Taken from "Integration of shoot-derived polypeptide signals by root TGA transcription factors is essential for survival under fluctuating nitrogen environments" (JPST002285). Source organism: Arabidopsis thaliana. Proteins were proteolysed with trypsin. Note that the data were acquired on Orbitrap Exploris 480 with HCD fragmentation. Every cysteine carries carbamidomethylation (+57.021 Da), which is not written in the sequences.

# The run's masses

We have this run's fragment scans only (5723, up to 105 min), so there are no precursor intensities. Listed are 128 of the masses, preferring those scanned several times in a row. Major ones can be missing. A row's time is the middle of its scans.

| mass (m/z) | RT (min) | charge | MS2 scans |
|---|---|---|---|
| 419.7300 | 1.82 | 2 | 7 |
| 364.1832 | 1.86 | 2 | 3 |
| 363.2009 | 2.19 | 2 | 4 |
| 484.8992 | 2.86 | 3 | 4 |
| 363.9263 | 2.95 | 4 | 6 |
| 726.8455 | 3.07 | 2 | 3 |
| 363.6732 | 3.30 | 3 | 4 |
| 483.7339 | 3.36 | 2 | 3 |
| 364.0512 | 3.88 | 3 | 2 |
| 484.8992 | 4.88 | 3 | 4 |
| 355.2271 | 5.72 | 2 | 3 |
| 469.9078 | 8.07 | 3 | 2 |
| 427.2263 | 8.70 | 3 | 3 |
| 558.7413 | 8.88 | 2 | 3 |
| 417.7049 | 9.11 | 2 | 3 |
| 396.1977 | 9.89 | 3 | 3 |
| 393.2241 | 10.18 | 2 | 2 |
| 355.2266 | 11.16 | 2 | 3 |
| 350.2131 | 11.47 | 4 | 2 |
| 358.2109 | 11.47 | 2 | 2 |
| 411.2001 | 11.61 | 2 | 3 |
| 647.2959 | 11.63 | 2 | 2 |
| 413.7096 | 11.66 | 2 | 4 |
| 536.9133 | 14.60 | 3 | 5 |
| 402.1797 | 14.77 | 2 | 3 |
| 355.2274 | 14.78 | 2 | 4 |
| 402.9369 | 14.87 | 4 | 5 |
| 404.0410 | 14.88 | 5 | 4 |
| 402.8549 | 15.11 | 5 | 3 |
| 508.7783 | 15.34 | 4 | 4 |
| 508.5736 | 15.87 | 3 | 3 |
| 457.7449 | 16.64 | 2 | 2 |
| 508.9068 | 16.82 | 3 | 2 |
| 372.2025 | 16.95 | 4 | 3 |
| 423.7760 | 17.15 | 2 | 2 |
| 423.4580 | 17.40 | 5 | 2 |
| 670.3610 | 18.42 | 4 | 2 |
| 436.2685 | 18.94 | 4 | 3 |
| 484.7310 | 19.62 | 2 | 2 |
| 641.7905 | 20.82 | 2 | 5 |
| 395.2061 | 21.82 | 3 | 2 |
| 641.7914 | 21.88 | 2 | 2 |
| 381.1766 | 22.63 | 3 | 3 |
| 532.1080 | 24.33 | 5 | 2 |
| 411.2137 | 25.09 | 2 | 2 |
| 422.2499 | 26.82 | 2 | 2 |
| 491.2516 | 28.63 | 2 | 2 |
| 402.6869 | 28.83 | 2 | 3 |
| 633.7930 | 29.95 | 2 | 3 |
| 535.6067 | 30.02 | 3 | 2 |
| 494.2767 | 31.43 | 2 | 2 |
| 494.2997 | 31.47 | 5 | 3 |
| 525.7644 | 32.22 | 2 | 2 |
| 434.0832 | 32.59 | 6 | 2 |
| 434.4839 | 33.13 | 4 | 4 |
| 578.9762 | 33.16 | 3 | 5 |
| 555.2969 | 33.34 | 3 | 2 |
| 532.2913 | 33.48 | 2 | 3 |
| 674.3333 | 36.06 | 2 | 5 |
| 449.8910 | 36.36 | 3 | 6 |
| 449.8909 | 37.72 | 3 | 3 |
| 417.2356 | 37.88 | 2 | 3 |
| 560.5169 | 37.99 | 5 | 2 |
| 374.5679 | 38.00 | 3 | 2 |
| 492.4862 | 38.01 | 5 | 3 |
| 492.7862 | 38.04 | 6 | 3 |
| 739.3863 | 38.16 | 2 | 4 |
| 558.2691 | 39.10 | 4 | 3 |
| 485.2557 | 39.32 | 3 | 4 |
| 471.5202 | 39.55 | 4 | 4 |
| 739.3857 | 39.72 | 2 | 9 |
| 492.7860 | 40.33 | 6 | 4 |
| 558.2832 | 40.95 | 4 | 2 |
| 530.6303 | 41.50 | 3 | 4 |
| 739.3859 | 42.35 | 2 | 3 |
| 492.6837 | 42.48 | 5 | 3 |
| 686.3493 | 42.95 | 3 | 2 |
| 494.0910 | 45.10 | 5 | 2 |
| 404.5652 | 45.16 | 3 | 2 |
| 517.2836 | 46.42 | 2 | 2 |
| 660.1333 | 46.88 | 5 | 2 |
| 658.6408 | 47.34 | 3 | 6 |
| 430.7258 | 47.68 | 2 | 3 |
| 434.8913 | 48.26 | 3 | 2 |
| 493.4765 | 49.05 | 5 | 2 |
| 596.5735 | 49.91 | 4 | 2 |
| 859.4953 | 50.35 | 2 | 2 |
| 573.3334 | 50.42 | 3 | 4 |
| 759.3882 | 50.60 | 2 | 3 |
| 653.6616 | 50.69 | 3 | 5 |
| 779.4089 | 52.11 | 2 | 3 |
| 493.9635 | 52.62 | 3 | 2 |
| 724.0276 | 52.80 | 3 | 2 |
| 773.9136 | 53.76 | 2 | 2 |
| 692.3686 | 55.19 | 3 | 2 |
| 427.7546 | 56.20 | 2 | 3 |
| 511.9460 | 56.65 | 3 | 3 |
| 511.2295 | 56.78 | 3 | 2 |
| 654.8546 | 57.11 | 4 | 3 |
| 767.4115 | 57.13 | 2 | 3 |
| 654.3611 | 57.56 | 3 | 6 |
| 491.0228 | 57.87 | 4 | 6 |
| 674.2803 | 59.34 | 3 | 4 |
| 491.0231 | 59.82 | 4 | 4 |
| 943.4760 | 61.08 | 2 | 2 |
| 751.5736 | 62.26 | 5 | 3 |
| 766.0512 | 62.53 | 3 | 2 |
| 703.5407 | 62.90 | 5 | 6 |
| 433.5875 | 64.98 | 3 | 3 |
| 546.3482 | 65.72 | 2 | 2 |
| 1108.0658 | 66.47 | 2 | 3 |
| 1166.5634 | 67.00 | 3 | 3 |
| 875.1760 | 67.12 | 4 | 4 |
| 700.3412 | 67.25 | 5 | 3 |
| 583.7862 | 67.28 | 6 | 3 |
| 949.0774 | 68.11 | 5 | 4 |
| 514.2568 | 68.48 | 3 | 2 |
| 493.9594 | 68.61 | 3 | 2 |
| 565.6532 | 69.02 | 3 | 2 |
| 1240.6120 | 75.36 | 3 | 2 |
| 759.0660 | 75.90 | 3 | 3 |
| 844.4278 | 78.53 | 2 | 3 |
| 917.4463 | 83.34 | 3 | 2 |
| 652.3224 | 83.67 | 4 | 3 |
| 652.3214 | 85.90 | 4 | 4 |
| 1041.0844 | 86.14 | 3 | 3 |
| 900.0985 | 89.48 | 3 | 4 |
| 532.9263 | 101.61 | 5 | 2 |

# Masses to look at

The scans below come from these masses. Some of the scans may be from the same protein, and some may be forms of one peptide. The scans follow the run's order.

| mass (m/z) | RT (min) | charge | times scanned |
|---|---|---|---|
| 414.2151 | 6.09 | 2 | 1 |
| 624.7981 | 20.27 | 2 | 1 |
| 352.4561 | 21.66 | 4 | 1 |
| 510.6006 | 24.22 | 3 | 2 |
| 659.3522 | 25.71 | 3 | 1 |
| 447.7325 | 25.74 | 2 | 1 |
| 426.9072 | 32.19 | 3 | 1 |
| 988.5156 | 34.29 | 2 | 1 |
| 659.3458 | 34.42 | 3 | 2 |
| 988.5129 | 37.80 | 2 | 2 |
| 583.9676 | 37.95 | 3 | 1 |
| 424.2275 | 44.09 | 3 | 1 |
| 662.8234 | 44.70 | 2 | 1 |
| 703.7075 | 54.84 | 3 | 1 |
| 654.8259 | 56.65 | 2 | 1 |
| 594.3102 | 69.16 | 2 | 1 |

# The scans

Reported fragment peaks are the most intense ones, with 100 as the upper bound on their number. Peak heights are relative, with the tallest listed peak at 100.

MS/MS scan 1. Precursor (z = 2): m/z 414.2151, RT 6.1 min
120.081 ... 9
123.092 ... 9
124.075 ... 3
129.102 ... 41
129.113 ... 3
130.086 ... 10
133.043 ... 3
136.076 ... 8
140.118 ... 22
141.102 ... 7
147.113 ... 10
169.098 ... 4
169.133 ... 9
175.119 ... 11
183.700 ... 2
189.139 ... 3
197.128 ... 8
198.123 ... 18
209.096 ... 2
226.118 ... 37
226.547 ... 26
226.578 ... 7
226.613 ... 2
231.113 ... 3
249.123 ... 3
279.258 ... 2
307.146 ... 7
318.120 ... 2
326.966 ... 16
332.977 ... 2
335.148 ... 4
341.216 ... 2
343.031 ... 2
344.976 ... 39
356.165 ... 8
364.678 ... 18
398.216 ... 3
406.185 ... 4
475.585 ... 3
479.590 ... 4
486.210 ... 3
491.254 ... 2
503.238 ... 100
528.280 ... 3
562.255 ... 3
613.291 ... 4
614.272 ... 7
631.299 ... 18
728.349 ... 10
Annotation:
* 175.12 = y1
* 335.15 = y2
* 406.19 = y3
* 503.24 = y4
* 631.30 = y5
* 728.35 = y6
* 364.68 = y6++
* 197.13 = b2
* 318.12 = y2-NH3
* 486.21 = y4-NH3
* 614.27 = y5-NH3
* 356.17 = y6-NH3++
* 169.13 = a2
* 129.11 = immonium R
* 133.04 = immonium C(cam)
Peptide: VPQPACR
Estimated confidence: 99%
Source protein: Transferring glycosyl group transferase (DUF604) (C24_LOCUS17617, A0A5S9XT21)

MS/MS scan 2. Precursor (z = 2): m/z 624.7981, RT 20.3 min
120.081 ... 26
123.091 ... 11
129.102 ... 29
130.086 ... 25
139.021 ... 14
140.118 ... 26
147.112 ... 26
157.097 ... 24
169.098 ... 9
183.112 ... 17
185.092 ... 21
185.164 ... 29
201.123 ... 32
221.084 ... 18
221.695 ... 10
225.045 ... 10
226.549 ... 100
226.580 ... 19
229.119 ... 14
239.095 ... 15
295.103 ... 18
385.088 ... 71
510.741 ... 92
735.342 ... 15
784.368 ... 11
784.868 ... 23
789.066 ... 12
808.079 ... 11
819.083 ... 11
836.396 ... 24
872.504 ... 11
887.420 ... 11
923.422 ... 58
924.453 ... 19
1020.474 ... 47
Annotation:
* 147.11 = y1
* 735.34 = y6
* 836.40 = y7
* 923.42 = y8
* 1020.47 = y9
* 510.74 = y9++
* 229.12 = b2
* 129.10 = y1-H2O
* 130.09 = y1-NH3
* 201.12 = a2
Peptide: IDPSTNCNSIK
Estimated confidence: 99%
Source protein: Non-specific lipid-transfer protein 10 (LTP10, Q9LZV9)

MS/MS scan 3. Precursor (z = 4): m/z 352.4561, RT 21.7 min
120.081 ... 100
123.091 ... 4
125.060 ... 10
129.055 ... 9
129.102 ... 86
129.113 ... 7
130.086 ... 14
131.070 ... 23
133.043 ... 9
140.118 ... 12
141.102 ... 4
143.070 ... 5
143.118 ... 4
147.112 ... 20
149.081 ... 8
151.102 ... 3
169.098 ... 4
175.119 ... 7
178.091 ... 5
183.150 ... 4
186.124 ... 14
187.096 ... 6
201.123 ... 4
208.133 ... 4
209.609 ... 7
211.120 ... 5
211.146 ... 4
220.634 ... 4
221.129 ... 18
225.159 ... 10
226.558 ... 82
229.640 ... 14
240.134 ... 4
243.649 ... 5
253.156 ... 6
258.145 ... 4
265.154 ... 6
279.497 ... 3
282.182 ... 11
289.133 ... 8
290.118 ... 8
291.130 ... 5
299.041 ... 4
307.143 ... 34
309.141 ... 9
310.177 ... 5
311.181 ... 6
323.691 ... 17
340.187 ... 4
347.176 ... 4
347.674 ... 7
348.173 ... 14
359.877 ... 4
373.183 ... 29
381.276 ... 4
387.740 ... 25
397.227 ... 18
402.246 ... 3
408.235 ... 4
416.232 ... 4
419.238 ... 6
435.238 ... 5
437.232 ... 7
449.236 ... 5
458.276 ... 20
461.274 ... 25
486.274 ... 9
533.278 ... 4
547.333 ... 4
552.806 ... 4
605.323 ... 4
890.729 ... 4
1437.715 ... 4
Annotation:
* 147.11 = y1
* 547.33 = y4
* 387.74 = y6++
* 461.27 = y7++
* 373.18 = b3
* 187.10 = b3++
* 486.27 = b4
* 552.81 = b9++
* 129.10 = y1-H2O
* 130.09 = y1-NH3
* 178.09 = b3-H2O++
* 120.08 = immonium F
* 129.11 = immonium R
Peptide: TRDLFARPFRK
Estimated confidence: 99%
Source protein: Large ribosomal subunit protein eL21z/eL21y (RPL21A, Q43291) (or a close relative)

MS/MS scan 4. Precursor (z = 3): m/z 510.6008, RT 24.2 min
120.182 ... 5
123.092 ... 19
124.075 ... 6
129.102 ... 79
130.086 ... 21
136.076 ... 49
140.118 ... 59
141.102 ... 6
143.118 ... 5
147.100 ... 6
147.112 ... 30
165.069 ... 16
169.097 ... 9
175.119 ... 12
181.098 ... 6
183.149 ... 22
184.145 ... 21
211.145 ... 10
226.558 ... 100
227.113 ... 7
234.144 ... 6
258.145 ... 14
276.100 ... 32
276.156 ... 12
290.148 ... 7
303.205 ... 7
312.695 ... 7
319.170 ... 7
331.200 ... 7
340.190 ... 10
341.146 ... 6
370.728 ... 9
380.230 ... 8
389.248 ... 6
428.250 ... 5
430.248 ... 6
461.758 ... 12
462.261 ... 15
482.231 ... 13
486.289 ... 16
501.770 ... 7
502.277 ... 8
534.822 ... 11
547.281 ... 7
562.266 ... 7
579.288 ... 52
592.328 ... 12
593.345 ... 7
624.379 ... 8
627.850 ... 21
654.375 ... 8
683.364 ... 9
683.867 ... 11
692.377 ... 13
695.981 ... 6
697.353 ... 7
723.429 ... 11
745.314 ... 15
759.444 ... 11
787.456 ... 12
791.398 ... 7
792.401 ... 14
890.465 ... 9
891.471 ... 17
Annotation:
* 175.12 = y1
* 319.17 = y3
* 482.23 = y4
* 579.29 = y5
* 290.15 = y5++
* 624.38 = b5
* 312.70 = b5++
* 787.46 = b6
* 562.27 = y5-NH3
* 136.08 = immonium Y
Peptide: KRIPEYYPYGSR picked at isotope +1
Estimated confidence: 95%
Source protein: Glucose-6-phosphate 1-dehydrogenase 2, chloroplastic (G6PD2, Q9FY99)

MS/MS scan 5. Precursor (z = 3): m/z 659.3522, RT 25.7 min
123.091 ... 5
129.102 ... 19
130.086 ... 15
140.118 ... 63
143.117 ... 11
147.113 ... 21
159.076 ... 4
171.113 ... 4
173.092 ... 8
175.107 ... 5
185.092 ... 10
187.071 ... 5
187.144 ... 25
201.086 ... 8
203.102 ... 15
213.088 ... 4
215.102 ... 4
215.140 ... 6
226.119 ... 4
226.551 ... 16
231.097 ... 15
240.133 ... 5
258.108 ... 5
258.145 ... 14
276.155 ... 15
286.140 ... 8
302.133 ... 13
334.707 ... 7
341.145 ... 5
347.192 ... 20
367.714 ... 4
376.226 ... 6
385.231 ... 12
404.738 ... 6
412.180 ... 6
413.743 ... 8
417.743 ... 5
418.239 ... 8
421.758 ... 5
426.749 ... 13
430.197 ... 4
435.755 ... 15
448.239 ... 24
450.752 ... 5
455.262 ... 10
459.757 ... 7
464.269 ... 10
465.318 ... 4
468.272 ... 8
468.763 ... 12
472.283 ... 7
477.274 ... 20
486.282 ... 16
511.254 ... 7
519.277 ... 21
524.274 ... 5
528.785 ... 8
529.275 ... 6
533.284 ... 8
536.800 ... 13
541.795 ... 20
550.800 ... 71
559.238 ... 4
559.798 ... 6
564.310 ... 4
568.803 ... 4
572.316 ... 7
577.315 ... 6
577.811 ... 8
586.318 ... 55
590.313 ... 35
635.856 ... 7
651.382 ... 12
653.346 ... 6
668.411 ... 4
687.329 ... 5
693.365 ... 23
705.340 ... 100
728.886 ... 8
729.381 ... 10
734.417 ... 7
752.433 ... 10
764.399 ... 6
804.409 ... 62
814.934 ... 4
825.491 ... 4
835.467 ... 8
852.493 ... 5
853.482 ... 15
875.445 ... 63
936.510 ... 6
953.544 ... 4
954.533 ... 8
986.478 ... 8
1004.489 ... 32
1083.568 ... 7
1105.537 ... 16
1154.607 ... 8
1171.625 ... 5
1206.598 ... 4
Annotation:
* 147.11 = y1
* 276.16 = y2
* 590.31 = y5
* 705.34 = y6
* 804.41 = y7
* 875.45 = y8
* 129.10 = y1-H2O
* 130.09 = y1-NH3
* 258.15 = y2-H2O
* 687.33 = y6-H2O
* 528.79 = y10-NH3++
* 577.81 = b11-H2O++
* 653.35 = precursor-H2O+++
* 286.14 = int(AVD)
Peptide: AFEKIAENVVAVDGEKEK
Estimated confidence: 90%
Source protein: Protein LIKE EARLY STARVATION, chloroplastic (LESV, Q5EAH9)

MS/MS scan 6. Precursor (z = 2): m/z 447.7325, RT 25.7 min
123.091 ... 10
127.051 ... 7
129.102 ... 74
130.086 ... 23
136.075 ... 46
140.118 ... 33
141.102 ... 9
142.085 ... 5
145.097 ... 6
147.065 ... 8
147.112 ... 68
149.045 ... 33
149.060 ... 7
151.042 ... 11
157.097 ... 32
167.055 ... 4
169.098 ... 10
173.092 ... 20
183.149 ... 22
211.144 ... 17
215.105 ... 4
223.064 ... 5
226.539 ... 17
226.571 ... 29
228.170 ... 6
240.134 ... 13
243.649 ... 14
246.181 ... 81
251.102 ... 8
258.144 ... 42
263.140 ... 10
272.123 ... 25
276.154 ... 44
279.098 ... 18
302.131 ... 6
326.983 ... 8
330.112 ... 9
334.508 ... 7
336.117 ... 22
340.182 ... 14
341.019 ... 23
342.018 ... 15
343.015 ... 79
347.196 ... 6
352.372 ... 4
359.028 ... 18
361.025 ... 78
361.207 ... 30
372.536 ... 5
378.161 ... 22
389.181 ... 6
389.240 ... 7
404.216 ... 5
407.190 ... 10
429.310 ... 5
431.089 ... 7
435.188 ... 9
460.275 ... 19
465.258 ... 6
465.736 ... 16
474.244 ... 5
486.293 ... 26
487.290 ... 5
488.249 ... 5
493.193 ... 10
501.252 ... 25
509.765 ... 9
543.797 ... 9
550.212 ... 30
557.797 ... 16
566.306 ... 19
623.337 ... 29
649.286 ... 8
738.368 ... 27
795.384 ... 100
Annotation:
* 147.11 = y1
* 246.18 = y2
* 361.21 = y3
* 460.28 = y4
* 623.34 = y5
* 738.37 = y6
* 795.38 = y7
* 157.10 = b2
* 272.12 = b3
* 435.19 = b4
* 649.29 = b6
* 130.09 = y1-NH3
* 228.17 = y2-H2O
* 129.10 = a2
* 407.19 = a4
* 336.12 = int(GDY)
* 493.19 = int(DYVD)
* 136.08 = immonium Y
Peptide: VGDYVDVK
Estimated confidence: 99%
Source protein: Large ribosomal subunit protein eL21z/eL21y (RPL21A, Q43291) (or a close relative)

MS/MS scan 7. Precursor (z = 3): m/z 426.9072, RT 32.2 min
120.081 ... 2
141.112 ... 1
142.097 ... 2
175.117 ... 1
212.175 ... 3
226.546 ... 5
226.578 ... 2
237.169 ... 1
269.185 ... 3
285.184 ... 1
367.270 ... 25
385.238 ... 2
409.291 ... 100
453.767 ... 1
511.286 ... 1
Annotation:
* 175.12 = y1
* 453.77 = y7++
* 511.29 = y8++
* 120.08 = immonium F
Peptide: TRDLFARPFR
Estimated confidence: 90%
Source protein: Large ribosomal subunit protein eL21z/eL21y (RPL21A, Q43291) (or a close relative)

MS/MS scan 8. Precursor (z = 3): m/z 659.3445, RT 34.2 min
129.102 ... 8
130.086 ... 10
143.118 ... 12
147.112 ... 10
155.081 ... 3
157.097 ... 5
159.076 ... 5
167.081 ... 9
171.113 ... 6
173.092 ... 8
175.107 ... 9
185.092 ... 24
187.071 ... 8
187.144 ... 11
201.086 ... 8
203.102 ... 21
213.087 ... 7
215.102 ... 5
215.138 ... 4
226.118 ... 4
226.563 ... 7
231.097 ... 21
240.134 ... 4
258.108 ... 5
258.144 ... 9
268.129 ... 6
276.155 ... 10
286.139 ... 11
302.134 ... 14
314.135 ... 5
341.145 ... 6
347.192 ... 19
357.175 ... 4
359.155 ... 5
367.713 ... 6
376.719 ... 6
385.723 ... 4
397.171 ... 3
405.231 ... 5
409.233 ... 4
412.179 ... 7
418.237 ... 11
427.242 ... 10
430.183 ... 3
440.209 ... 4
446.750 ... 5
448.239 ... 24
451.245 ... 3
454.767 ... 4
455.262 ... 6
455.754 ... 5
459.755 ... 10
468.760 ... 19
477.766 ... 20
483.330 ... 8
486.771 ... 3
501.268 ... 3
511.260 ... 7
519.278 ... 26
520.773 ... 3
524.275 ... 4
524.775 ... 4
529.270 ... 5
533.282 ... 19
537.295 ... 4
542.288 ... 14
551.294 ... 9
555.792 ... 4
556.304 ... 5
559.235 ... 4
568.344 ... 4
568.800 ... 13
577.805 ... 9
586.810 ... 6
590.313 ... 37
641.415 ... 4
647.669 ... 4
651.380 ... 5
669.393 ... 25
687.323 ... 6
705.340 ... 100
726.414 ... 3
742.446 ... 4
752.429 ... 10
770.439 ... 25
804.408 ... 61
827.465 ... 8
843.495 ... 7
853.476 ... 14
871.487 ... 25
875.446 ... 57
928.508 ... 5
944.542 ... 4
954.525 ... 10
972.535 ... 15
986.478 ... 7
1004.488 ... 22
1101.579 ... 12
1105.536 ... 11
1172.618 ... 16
Same precursor as scan 5, but 9 min later. Recurring here: that scan's y1, y2, y5, y6, y7 and y8.
Annotation:
* 147.11 = y1
* 276.16 = y2
* 590.31 = y5
* 705.34 = y6
* 804.41 = y7
* 875.45 = y8
* 537.30 = y10++
* 551.29 = b10++
* 129.10 = y1-H2O
* 130.09 = y1-NH3
* 258.14 = y2-H2O
* 687.32 = y6-H2O
* 542.29 = b10-H2O++
* 286.14 = int(AVD)
Peptide: AFEKIAENVVAVDGEKEK
Estimated confidence: 90%
Source protein: Protein LIKE EARLY STARVATION, chloroplastic (LESV, Q5EAH9)

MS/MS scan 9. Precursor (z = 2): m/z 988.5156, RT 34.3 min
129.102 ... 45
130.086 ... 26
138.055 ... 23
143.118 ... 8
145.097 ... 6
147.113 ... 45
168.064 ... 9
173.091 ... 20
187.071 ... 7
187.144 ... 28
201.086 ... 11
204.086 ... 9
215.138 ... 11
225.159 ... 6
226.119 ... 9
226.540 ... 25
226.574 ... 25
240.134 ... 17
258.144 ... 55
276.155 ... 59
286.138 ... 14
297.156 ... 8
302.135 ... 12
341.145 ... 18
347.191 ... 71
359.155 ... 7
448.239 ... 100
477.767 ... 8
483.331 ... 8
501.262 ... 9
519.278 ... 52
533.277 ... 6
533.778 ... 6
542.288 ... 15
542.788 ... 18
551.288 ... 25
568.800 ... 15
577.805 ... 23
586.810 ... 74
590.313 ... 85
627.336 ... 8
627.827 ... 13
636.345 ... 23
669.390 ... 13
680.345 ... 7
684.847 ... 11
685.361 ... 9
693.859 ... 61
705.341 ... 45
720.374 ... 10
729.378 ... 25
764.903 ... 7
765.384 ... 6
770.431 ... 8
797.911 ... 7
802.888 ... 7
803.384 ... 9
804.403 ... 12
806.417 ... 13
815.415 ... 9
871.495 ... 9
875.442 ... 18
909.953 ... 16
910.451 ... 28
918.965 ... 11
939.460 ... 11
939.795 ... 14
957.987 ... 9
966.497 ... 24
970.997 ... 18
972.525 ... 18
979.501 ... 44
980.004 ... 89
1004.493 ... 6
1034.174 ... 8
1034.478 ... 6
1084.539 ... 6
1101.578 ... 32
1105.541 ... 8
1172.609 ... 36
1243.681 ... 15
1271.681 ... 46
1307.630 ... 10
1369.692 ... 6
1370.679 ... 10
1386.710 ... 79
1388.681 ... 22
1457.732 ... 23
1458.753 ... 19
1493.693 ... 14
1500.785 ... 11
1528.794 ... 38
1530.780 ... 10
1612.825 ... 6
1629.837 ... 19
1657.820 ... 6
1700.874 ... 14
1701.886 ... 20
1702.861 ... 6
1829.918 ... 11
Same neutral mass as scan 8, at another charge and at about the same time. Recurring here: scan 8's b10++, y1, y2, y5, y6, y7 and y8.
Annotation:
* 147.11 = y1
* 276.16 = y2
* 590.31 = y5
* 705.34 = y6
* 804.40 = y7
* 875.44 = y8
* 1500.79 = y14
* 1101.58 = b10
* 551.29 = b10++
* 1172.61 = b11
* 586.81 = b11++
* 1271.68 = b12
* 636.35 = b12++
* 1386.71 = b13
* 693.86 = b13++
* 1700.87 = b16
* 1829.92 = b17
* 129.10 = y1-H2O
* 130.09 = y1-NH3
* 258.14 = y2-H2O
* 1370.68 = y13-NH3
* 806.42 = y15-NH3++
* 1084.54 = b10-NH3
* 542.29 = b10-H2O++
* 542.79 = b10-NH3++
* 577.81 = b11-H2O++
* 627.34 = b12-H2O++
* 627.83 = b12-NH3++
* 1369.69 = b13-NH3
* 684.85 = b13-H2O++
* 685.36 = b13-NH3++
* 979.50 = precursor-H2O++
* 980.00 = precursor-NH3++
* 173.09 = int(AE-CO)
* 187.07 = int(GE)
* 201.09 = int(AE)
* 286.14 = int(AVD)
* 1701.89 = b16 iso1
Peptide: AFEKIAENVVAVDGEKEK
Estimated confidence: 90%
Source protein: Protein LIKE EARLY STARVATION, chloroplastic (LESV, Q5EAH9)

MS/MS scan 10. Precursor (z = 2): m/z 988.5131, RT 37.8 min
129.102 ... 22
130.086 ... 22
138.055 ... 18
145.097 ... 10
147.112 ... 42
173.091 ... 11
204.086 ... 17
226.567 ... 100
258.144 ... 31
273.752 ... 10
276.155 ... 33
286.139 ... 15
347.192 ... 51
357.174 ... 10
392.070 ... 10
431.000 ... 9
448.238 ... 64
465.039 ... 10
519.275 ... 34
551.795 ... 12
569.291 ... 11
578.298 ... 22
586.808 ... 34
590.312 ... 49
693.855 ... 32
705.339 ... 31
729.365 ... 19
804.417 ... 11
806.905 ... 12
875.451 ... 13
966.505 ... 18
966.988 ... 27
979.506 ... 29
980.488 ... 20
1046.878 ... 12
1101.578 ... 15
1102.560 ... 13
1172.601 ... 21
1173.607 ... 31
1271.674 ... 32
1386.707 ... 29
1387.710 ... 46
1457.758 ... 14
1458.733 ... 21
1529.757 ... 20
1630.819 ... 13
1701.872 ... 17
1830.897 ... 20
The same neutral mass as scan 8, at another charge, but 4 min later. The peaks in common include scan 8's y1, y2, y5, y6, y7 and y8.
Annotation:
* 147.11 = y1
* 276.16 = y2
* 590.31 = y5
* 705.34 = y6
* 804.42 = y7
* 875.45 = y8
* 1387.71 = y13
* 1101.58 = b10
* 586.81 = b11++
* 1386.71 = b13
* 693.86 = b13++
* 129.10 = y1-H2O
* 130.09 = y1-NH3
* 258.14 = y2-H2O
* 578.30 = b11-NH3++
* 979.51 = precursor-H2O++
* 286.14 = int(AVD)
Peptide: AFEKIAENVVAVDGEKEK
Estimated confidence: 90%
Source protein: Protein LIKE EARLY STARVATION, chloroplastic (LESV, Q5EAH9)

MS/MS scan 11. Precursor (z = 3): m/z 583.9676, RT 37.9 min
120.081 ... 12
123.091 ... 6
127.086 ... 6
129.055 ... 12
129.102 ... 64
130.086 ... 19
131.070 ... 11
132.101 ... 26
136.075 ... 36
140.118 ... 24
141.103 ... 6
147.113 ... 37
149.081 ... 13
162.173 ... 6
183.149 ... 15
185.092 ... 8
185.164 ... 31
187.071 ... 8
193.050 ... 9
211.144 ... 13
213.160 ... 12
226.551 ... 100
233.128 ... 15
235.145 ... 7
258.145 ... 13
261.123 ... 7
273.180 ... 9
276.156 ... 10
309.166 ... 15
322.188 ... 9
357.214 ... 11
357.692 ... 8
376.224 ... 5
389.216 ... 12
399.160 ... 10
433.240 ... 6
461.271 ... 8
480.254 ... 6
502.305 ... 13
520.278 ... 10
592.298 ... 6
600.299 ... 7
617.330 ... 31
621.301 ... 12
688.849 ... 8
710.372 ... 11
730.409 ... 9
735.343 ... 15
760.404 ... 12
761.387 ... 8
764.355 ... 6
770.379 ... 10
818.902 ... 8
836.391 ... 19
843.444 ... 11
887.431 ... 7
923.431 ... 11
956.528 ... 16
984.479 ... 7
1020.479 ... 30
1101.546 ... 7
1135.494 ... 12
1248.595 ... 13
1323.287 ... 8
Against scan 2, this peptide measures about 501.30 Da heavier. Recurring here: scan 2's y1, y6, y7, y8 and y9. Shifted by that mass: scan 2's b2 to 730.41 (b6 here).
Annotation:
* 147.11 = y1
* 461.27 = y4
* 621.30 = y5
* 735.34 = y6
* 836.39 = y7
* 923.43 = y8
* 1020.48 = y9
* 1135.49 = y10
* 1248.60 = y11
* 688.85 = y12++
* 770.38 = y13++
* 818.90 = y14++
* 211.14 = b2
* 502.31 = b4
* 730.41 = b6
* 129.10 = y1-H2O
* 130.09 = y1-NH3
* 183.15 = a2
* 357.21 = int(KID)
* 389.22 = int(PYK)
* 520.28 = int(YKID)
* 617.33 = int(PYKID)
* 136.08 = immonium Y
Peptide: LPYKIDPSTNCNSIK
Estimated confidence: 99%
Source protein: Non-specific lipid-transfer protein 10 (LTP10, Q9LZV9)

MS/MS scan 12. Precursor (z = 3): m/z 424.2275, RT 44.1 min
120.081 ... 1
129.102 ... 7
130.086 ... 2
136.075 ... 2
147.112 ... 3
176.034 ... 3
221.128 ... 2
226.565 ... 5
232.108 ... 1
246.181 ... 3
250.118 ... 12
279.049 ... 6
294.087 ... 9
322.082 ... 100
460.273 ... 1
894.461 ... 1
Relative to scan 6, the neutral mass is about 376.21 Da heavier. The peaks in common include scan 6's y1, y2 and y4.
Annotation:
* 147.11 = y1
* 246.18 = y2
* 460.27 = y4
* 894.46 = y8
* 129.10 = y1-H2O
* 130.09 = y1-NH3
* 221.13 = a2
* 120.08 = immonium F
* 136.08 = immonium Y
Peptide: TFKVGDYVDVK
Estimated confidence: 90%
Source protein: Large ribosomal subunit protein eL21z/eL21y (RPL21A, Q43291) (or a close relative)

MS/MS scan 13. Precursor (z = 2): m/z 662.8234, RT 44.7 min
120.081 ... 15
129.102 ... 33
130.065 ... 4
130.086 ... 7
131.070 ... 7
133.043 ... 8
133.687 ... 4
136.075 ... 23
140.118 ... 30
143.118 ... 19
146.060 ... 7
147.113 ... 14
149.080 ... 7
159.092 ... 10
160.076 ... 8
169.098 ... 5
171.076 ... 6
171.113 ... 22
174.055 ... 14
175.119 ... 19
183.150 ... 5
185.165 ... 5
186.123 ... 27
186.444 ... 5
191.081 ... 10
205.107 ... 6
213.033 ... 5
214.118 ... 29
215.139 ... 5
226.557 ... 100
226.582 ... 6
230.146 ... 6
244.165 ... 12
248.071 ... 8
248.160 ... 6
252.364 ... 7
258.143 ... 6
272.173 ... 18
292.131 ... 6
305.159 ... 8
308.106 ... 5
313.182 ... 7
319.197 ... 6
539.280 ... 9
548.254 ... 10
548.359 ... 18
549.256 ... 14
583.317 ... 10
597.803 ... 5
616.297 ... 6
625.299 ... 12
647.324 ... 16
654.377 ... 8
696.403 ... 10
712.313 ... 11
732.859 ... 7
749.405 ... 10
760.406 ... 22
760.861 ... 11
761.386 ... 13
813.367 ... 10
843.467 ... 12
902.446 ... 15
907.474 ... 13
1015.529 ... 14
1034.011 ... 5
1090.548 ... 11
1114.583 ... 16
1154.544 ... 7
Annotation:
* 175.12 = y1
* 272.17 = y2
* 548.25 = y4
* 647.32 = y5
* 760.41 = y6
* 907.47 = y7
* 1154.54 = y9
* 171.11 = b2
* 258.14 = b3
* 696.40 = y6-CH4SO
* 143.12 = a2
* 230.15 = a3
* 120.08 = immonium F
* 133.04 = immonium C(cam)
Peptide: VASCFLVM[Oxidation]EPR
Estimated confidence: 99%
Source protein: hypothetical protein (AT9943_LOCUS17619, A0A7G2F675)

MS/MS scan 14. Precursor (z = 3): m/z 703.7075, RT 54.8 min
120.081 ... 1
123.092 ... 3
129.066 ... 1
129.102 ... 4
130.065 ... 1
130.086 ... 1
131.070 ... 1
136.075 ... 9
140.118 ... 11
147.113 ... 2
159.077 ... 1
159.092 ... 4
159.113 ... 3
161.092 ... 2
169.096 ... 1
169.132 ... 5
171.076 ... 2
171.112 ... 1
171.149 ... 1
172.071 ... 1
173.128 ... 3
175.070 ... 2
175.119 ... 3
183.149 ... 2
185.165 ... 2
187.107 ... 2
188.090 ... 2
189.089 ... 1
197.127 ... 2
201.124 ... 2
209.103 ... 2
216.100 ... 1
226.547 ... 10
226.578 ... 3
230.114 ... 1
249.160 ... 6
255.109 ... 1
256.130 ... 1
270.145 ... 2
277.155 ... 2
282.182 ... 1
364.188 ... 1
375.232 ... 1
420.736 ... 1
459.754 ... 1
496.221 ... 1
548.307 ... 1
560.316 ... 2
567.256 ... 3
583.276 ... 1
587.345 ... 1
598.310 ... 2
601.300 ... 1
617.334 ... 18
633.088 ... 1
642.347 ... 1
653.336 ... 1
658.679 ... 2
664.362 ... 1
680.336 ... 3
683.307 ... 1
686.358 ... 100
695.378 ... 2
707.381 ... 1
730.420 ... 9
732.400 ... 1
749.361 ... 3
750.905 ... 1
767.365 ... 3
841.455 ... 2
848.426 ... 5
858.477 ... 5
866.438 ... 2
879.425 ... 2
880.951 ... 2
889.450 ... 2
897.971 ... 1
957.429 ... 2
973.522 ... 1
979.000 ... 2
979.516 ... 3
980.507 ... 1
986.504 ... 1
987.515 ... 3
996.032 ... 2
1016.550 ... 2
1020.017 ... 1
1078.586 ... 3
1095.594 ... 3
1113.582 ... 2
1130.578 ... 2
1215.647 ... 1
Annotation:
* 175.12 = y1
* 375.23 = y3
* 560.32 = y5
* 617.33 = y6
* 730.42 = y7
* 858.48 = y8
* 1016.55 = y10
* 1130.58 = y11
* 159.08 = b2
* 230.11 = b3
* 496.22 = b5
* 567.26 = b6
* 680.34 = b7
* 767.37 = b8
* 866.44 = b9
* 979.52 = b10
* 841.46 = y8-NH3
* 420.74 = y8-H2O++
* 1113.58 = y11-NH3
* 749.36 = b8-H2O
* 848.43 = b9-H2O
Peptide: ASAEHALSVLNGTQLGGQSIR
Estimated confidence: 99%
Source protein: Polyadenylate-binding protein RBP45A (RBP45A, Q9FPJ8)

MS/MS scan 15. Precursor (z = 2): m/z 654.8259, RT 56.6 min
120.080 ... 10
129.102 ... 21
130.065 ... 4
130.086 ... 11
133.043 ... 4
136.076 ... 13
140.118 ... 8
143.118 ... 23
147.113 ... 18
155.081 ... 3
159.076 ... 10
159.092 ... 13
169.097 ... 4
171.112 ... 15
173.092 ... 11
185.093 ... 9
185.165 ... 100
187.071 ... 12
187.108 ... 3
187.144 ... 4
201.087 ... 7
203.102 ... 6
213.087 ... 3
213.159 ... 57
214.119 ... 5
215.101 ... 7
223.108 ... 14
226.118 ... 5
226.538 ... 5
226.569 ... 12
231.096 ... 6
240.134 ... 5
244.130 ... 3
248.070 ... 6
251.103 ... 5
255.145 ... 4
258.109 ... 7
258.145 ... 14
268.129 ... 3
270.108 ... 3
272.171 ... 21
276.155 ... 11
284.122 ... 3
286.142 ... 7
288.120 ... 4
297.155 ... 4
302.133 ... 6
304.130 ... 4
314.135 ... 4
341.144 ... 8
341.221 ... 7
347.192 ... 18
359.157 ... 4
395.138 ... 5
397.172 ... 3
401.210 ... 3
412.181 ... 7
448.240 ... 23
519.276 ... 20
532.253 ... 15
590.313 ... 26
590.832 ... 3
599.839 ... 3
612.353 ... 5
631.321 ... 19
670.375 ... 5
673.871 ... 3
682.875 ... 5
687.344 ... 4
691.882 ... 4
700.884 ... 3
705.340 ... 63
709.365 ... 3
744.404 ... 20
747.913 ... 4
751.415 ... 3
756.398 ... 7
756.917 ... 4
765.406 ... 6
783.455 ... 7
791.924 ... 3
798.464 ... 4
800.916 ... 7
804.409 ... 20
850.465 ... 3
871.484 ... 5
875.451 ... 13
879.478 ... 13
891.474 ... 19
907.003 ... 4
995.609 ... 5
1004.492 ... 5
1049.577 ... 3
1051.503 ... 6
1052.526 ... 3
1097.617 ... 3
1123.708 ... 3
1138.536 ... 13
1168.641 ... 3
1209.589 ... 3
Compared with scan 13, the neutral mass is about 15.99 Da lighter. The peaks in common include that scan's b2, b3 and y2. Moved by the same mass: that scan's y4 to 532.25, y5 to 631.32, y6 to 744.40, y7 to 891.47, y9 to 1138.54.
Annotation:
* 272.17 = y2
* 401.21 = y3
* 532.25 = y4
* 631.32 = y5
* 744.40 = y6
* 891.47 = y7
* 1051.50 = y8
* 1138.54 = y9
* 171.11 = b2
* 258.15 = b3
* 255.15 = y2-NH3
* 240.13 = b3-H2O
* 143.12 = a2
* 120.08 = immonium F
* 133.04 = immonium C(cam)
Peptide: VASCFLVMEPR
Estimated confidence: 99%
Source protein: hypothetical protein (AT9943_LOCUS17619, A0A7G2F675)

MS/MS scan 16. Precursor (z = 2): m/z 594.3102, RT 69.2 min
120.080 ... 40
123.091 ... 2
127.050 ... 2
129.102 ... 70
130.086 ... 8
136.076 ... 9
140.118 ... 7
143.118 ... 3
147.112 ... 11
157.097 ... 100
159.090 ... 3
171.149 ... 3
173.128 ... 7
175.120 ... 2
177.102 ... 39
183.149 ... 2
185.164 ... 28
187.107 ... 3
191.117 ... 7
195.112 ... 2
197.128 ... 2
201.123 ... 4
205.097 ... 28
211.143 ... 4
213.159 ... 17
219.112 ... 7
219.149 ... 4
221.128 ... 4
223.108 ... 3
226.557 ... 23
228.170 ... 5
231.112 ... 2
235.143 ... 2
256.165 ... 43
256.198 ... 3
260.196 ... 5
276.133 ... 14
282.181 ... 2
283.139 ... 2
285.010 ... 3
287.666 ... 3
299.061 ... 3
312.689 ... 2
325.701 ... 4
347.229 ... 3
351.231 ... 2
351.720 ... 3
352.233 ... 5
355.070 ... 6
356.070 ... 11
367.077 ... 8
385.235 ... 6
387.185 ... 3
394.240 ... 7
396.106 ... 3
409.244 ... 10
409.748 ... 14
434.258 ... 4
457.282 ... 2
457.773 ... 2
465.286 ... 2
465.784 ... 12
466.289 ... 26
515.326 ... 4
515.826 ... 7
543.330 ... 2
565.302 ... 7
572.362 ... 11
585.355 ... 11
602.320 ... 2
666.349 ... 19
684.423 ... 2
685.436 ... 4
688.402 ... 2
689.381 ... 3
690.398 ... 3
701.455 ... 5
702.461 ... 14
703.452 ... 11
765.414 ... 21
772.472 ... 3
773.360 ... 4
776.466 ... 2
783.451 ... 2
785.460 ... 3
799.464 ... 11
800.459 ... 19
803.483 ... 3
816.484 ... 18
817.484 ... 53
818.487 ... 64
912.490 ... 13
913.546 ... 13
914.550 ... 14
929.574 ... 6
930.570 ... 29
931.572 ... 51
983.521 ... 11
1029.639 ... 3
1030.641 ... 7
Annotation:
* 147.11 = y1
* 260.20 = y2
* 347.23 = y3
* 434.26 = y4
* 565.30 = y5
* 666.35 = y6
* 765.41 = y7
* 912.49 = y8
* 983.52 = y9
* 205.10 = b2
* 276.13 = b3
* 129.10 = y1-H2O
* 130.09 = y1-NH3
* 177.10 = a2
* 120.08 = immonium F
Peptide: GFAFVTMSSLK
Estimated confidence: 99%
Source protein: hypothetical protein (AT9943_LOCUS17619, A0A7G2F675)

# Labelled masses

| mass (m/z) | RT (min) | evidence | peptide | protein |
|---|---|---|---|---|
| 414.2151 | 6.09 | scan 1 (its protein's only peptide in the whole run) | VPQPACR | Transferring glycosyl group transferase (DUF604) (A0A5S9XT21) (rests on one peptide) |
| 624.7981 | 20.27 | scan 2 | IDPSTNCNSIK | LTP10 |
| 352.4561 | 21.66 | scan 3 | TRDLFARPFRK | RPL21A (or a close relative) |
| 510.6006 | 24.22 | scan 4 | KRIPEYYPYGSR picked at isotope +1 | G6PD2 |
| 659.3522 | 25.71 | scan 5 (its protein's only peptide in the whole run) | AFEKIAENVVAVDGEKEK | LESV (rests on one peptide) |
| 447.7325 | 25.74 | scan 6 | VGDYVDVK | RPL21A (or a close relative) |
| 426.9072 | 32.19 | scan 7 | TRDLFARPFR | RPL21A (or a close relative) |
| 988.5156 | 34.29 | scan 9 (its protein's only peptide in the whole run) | AFEKIAENVVAVDGEKEK | LESV (rests on one peptide) |
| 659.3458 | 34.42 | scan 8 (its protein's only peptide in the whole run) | AFEKIAENVVAVDGEKEK | LESV (rests on one peptide) |
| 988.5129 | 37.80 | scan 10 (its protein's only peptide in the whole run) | AFEKIAENVVAVDGEKEK | LESV (rests on one peptide) |
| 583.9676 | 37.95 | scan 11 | LPYKIDPSTNCNSIK | LTP10 |
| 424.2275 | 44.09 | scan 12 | TFKVGDYVDVK | RPL21A (or a close relative) |
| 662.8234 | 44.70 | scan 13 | VASCFLVM[Oxidation]EPR | hypothetical protein (A0A7G2F675) |
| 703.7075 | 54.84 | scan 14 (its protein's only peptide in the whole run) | ASAEHALSVLNGTQLGGQSIR | RBP45A (rests on one peptide) |
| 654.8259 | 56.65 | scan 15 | VASCFLVMEPR | hypothetical protein (A0A7G2F675) |
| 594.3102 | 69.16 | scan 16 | GFAFVTMSSLK | hypothetical protein (A0A7G2F675) |

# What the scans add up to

- Scans 2 and 11: 2 peptides of Non-specific lipid-transfer protein 10 (LTP10, Q9LZV9). These scans cover residues 102-116 of its 116 residues.
- Scans 3, 6, 7 and 12: 4 peptides of Large ribosomal subunit protein eL21z/eL21y (RPL21A, Q43291). These scans cover residues 11-21 and 33-43 of its 164 residues. Each could also come from a close relative.
- Scans 13, 15 and 16: 2 peptides of hypothetical protein (AT9943_LOCUS17619, A0A7G2F675). These scans cover residues 98-108 and 114-124 of its 269 residues.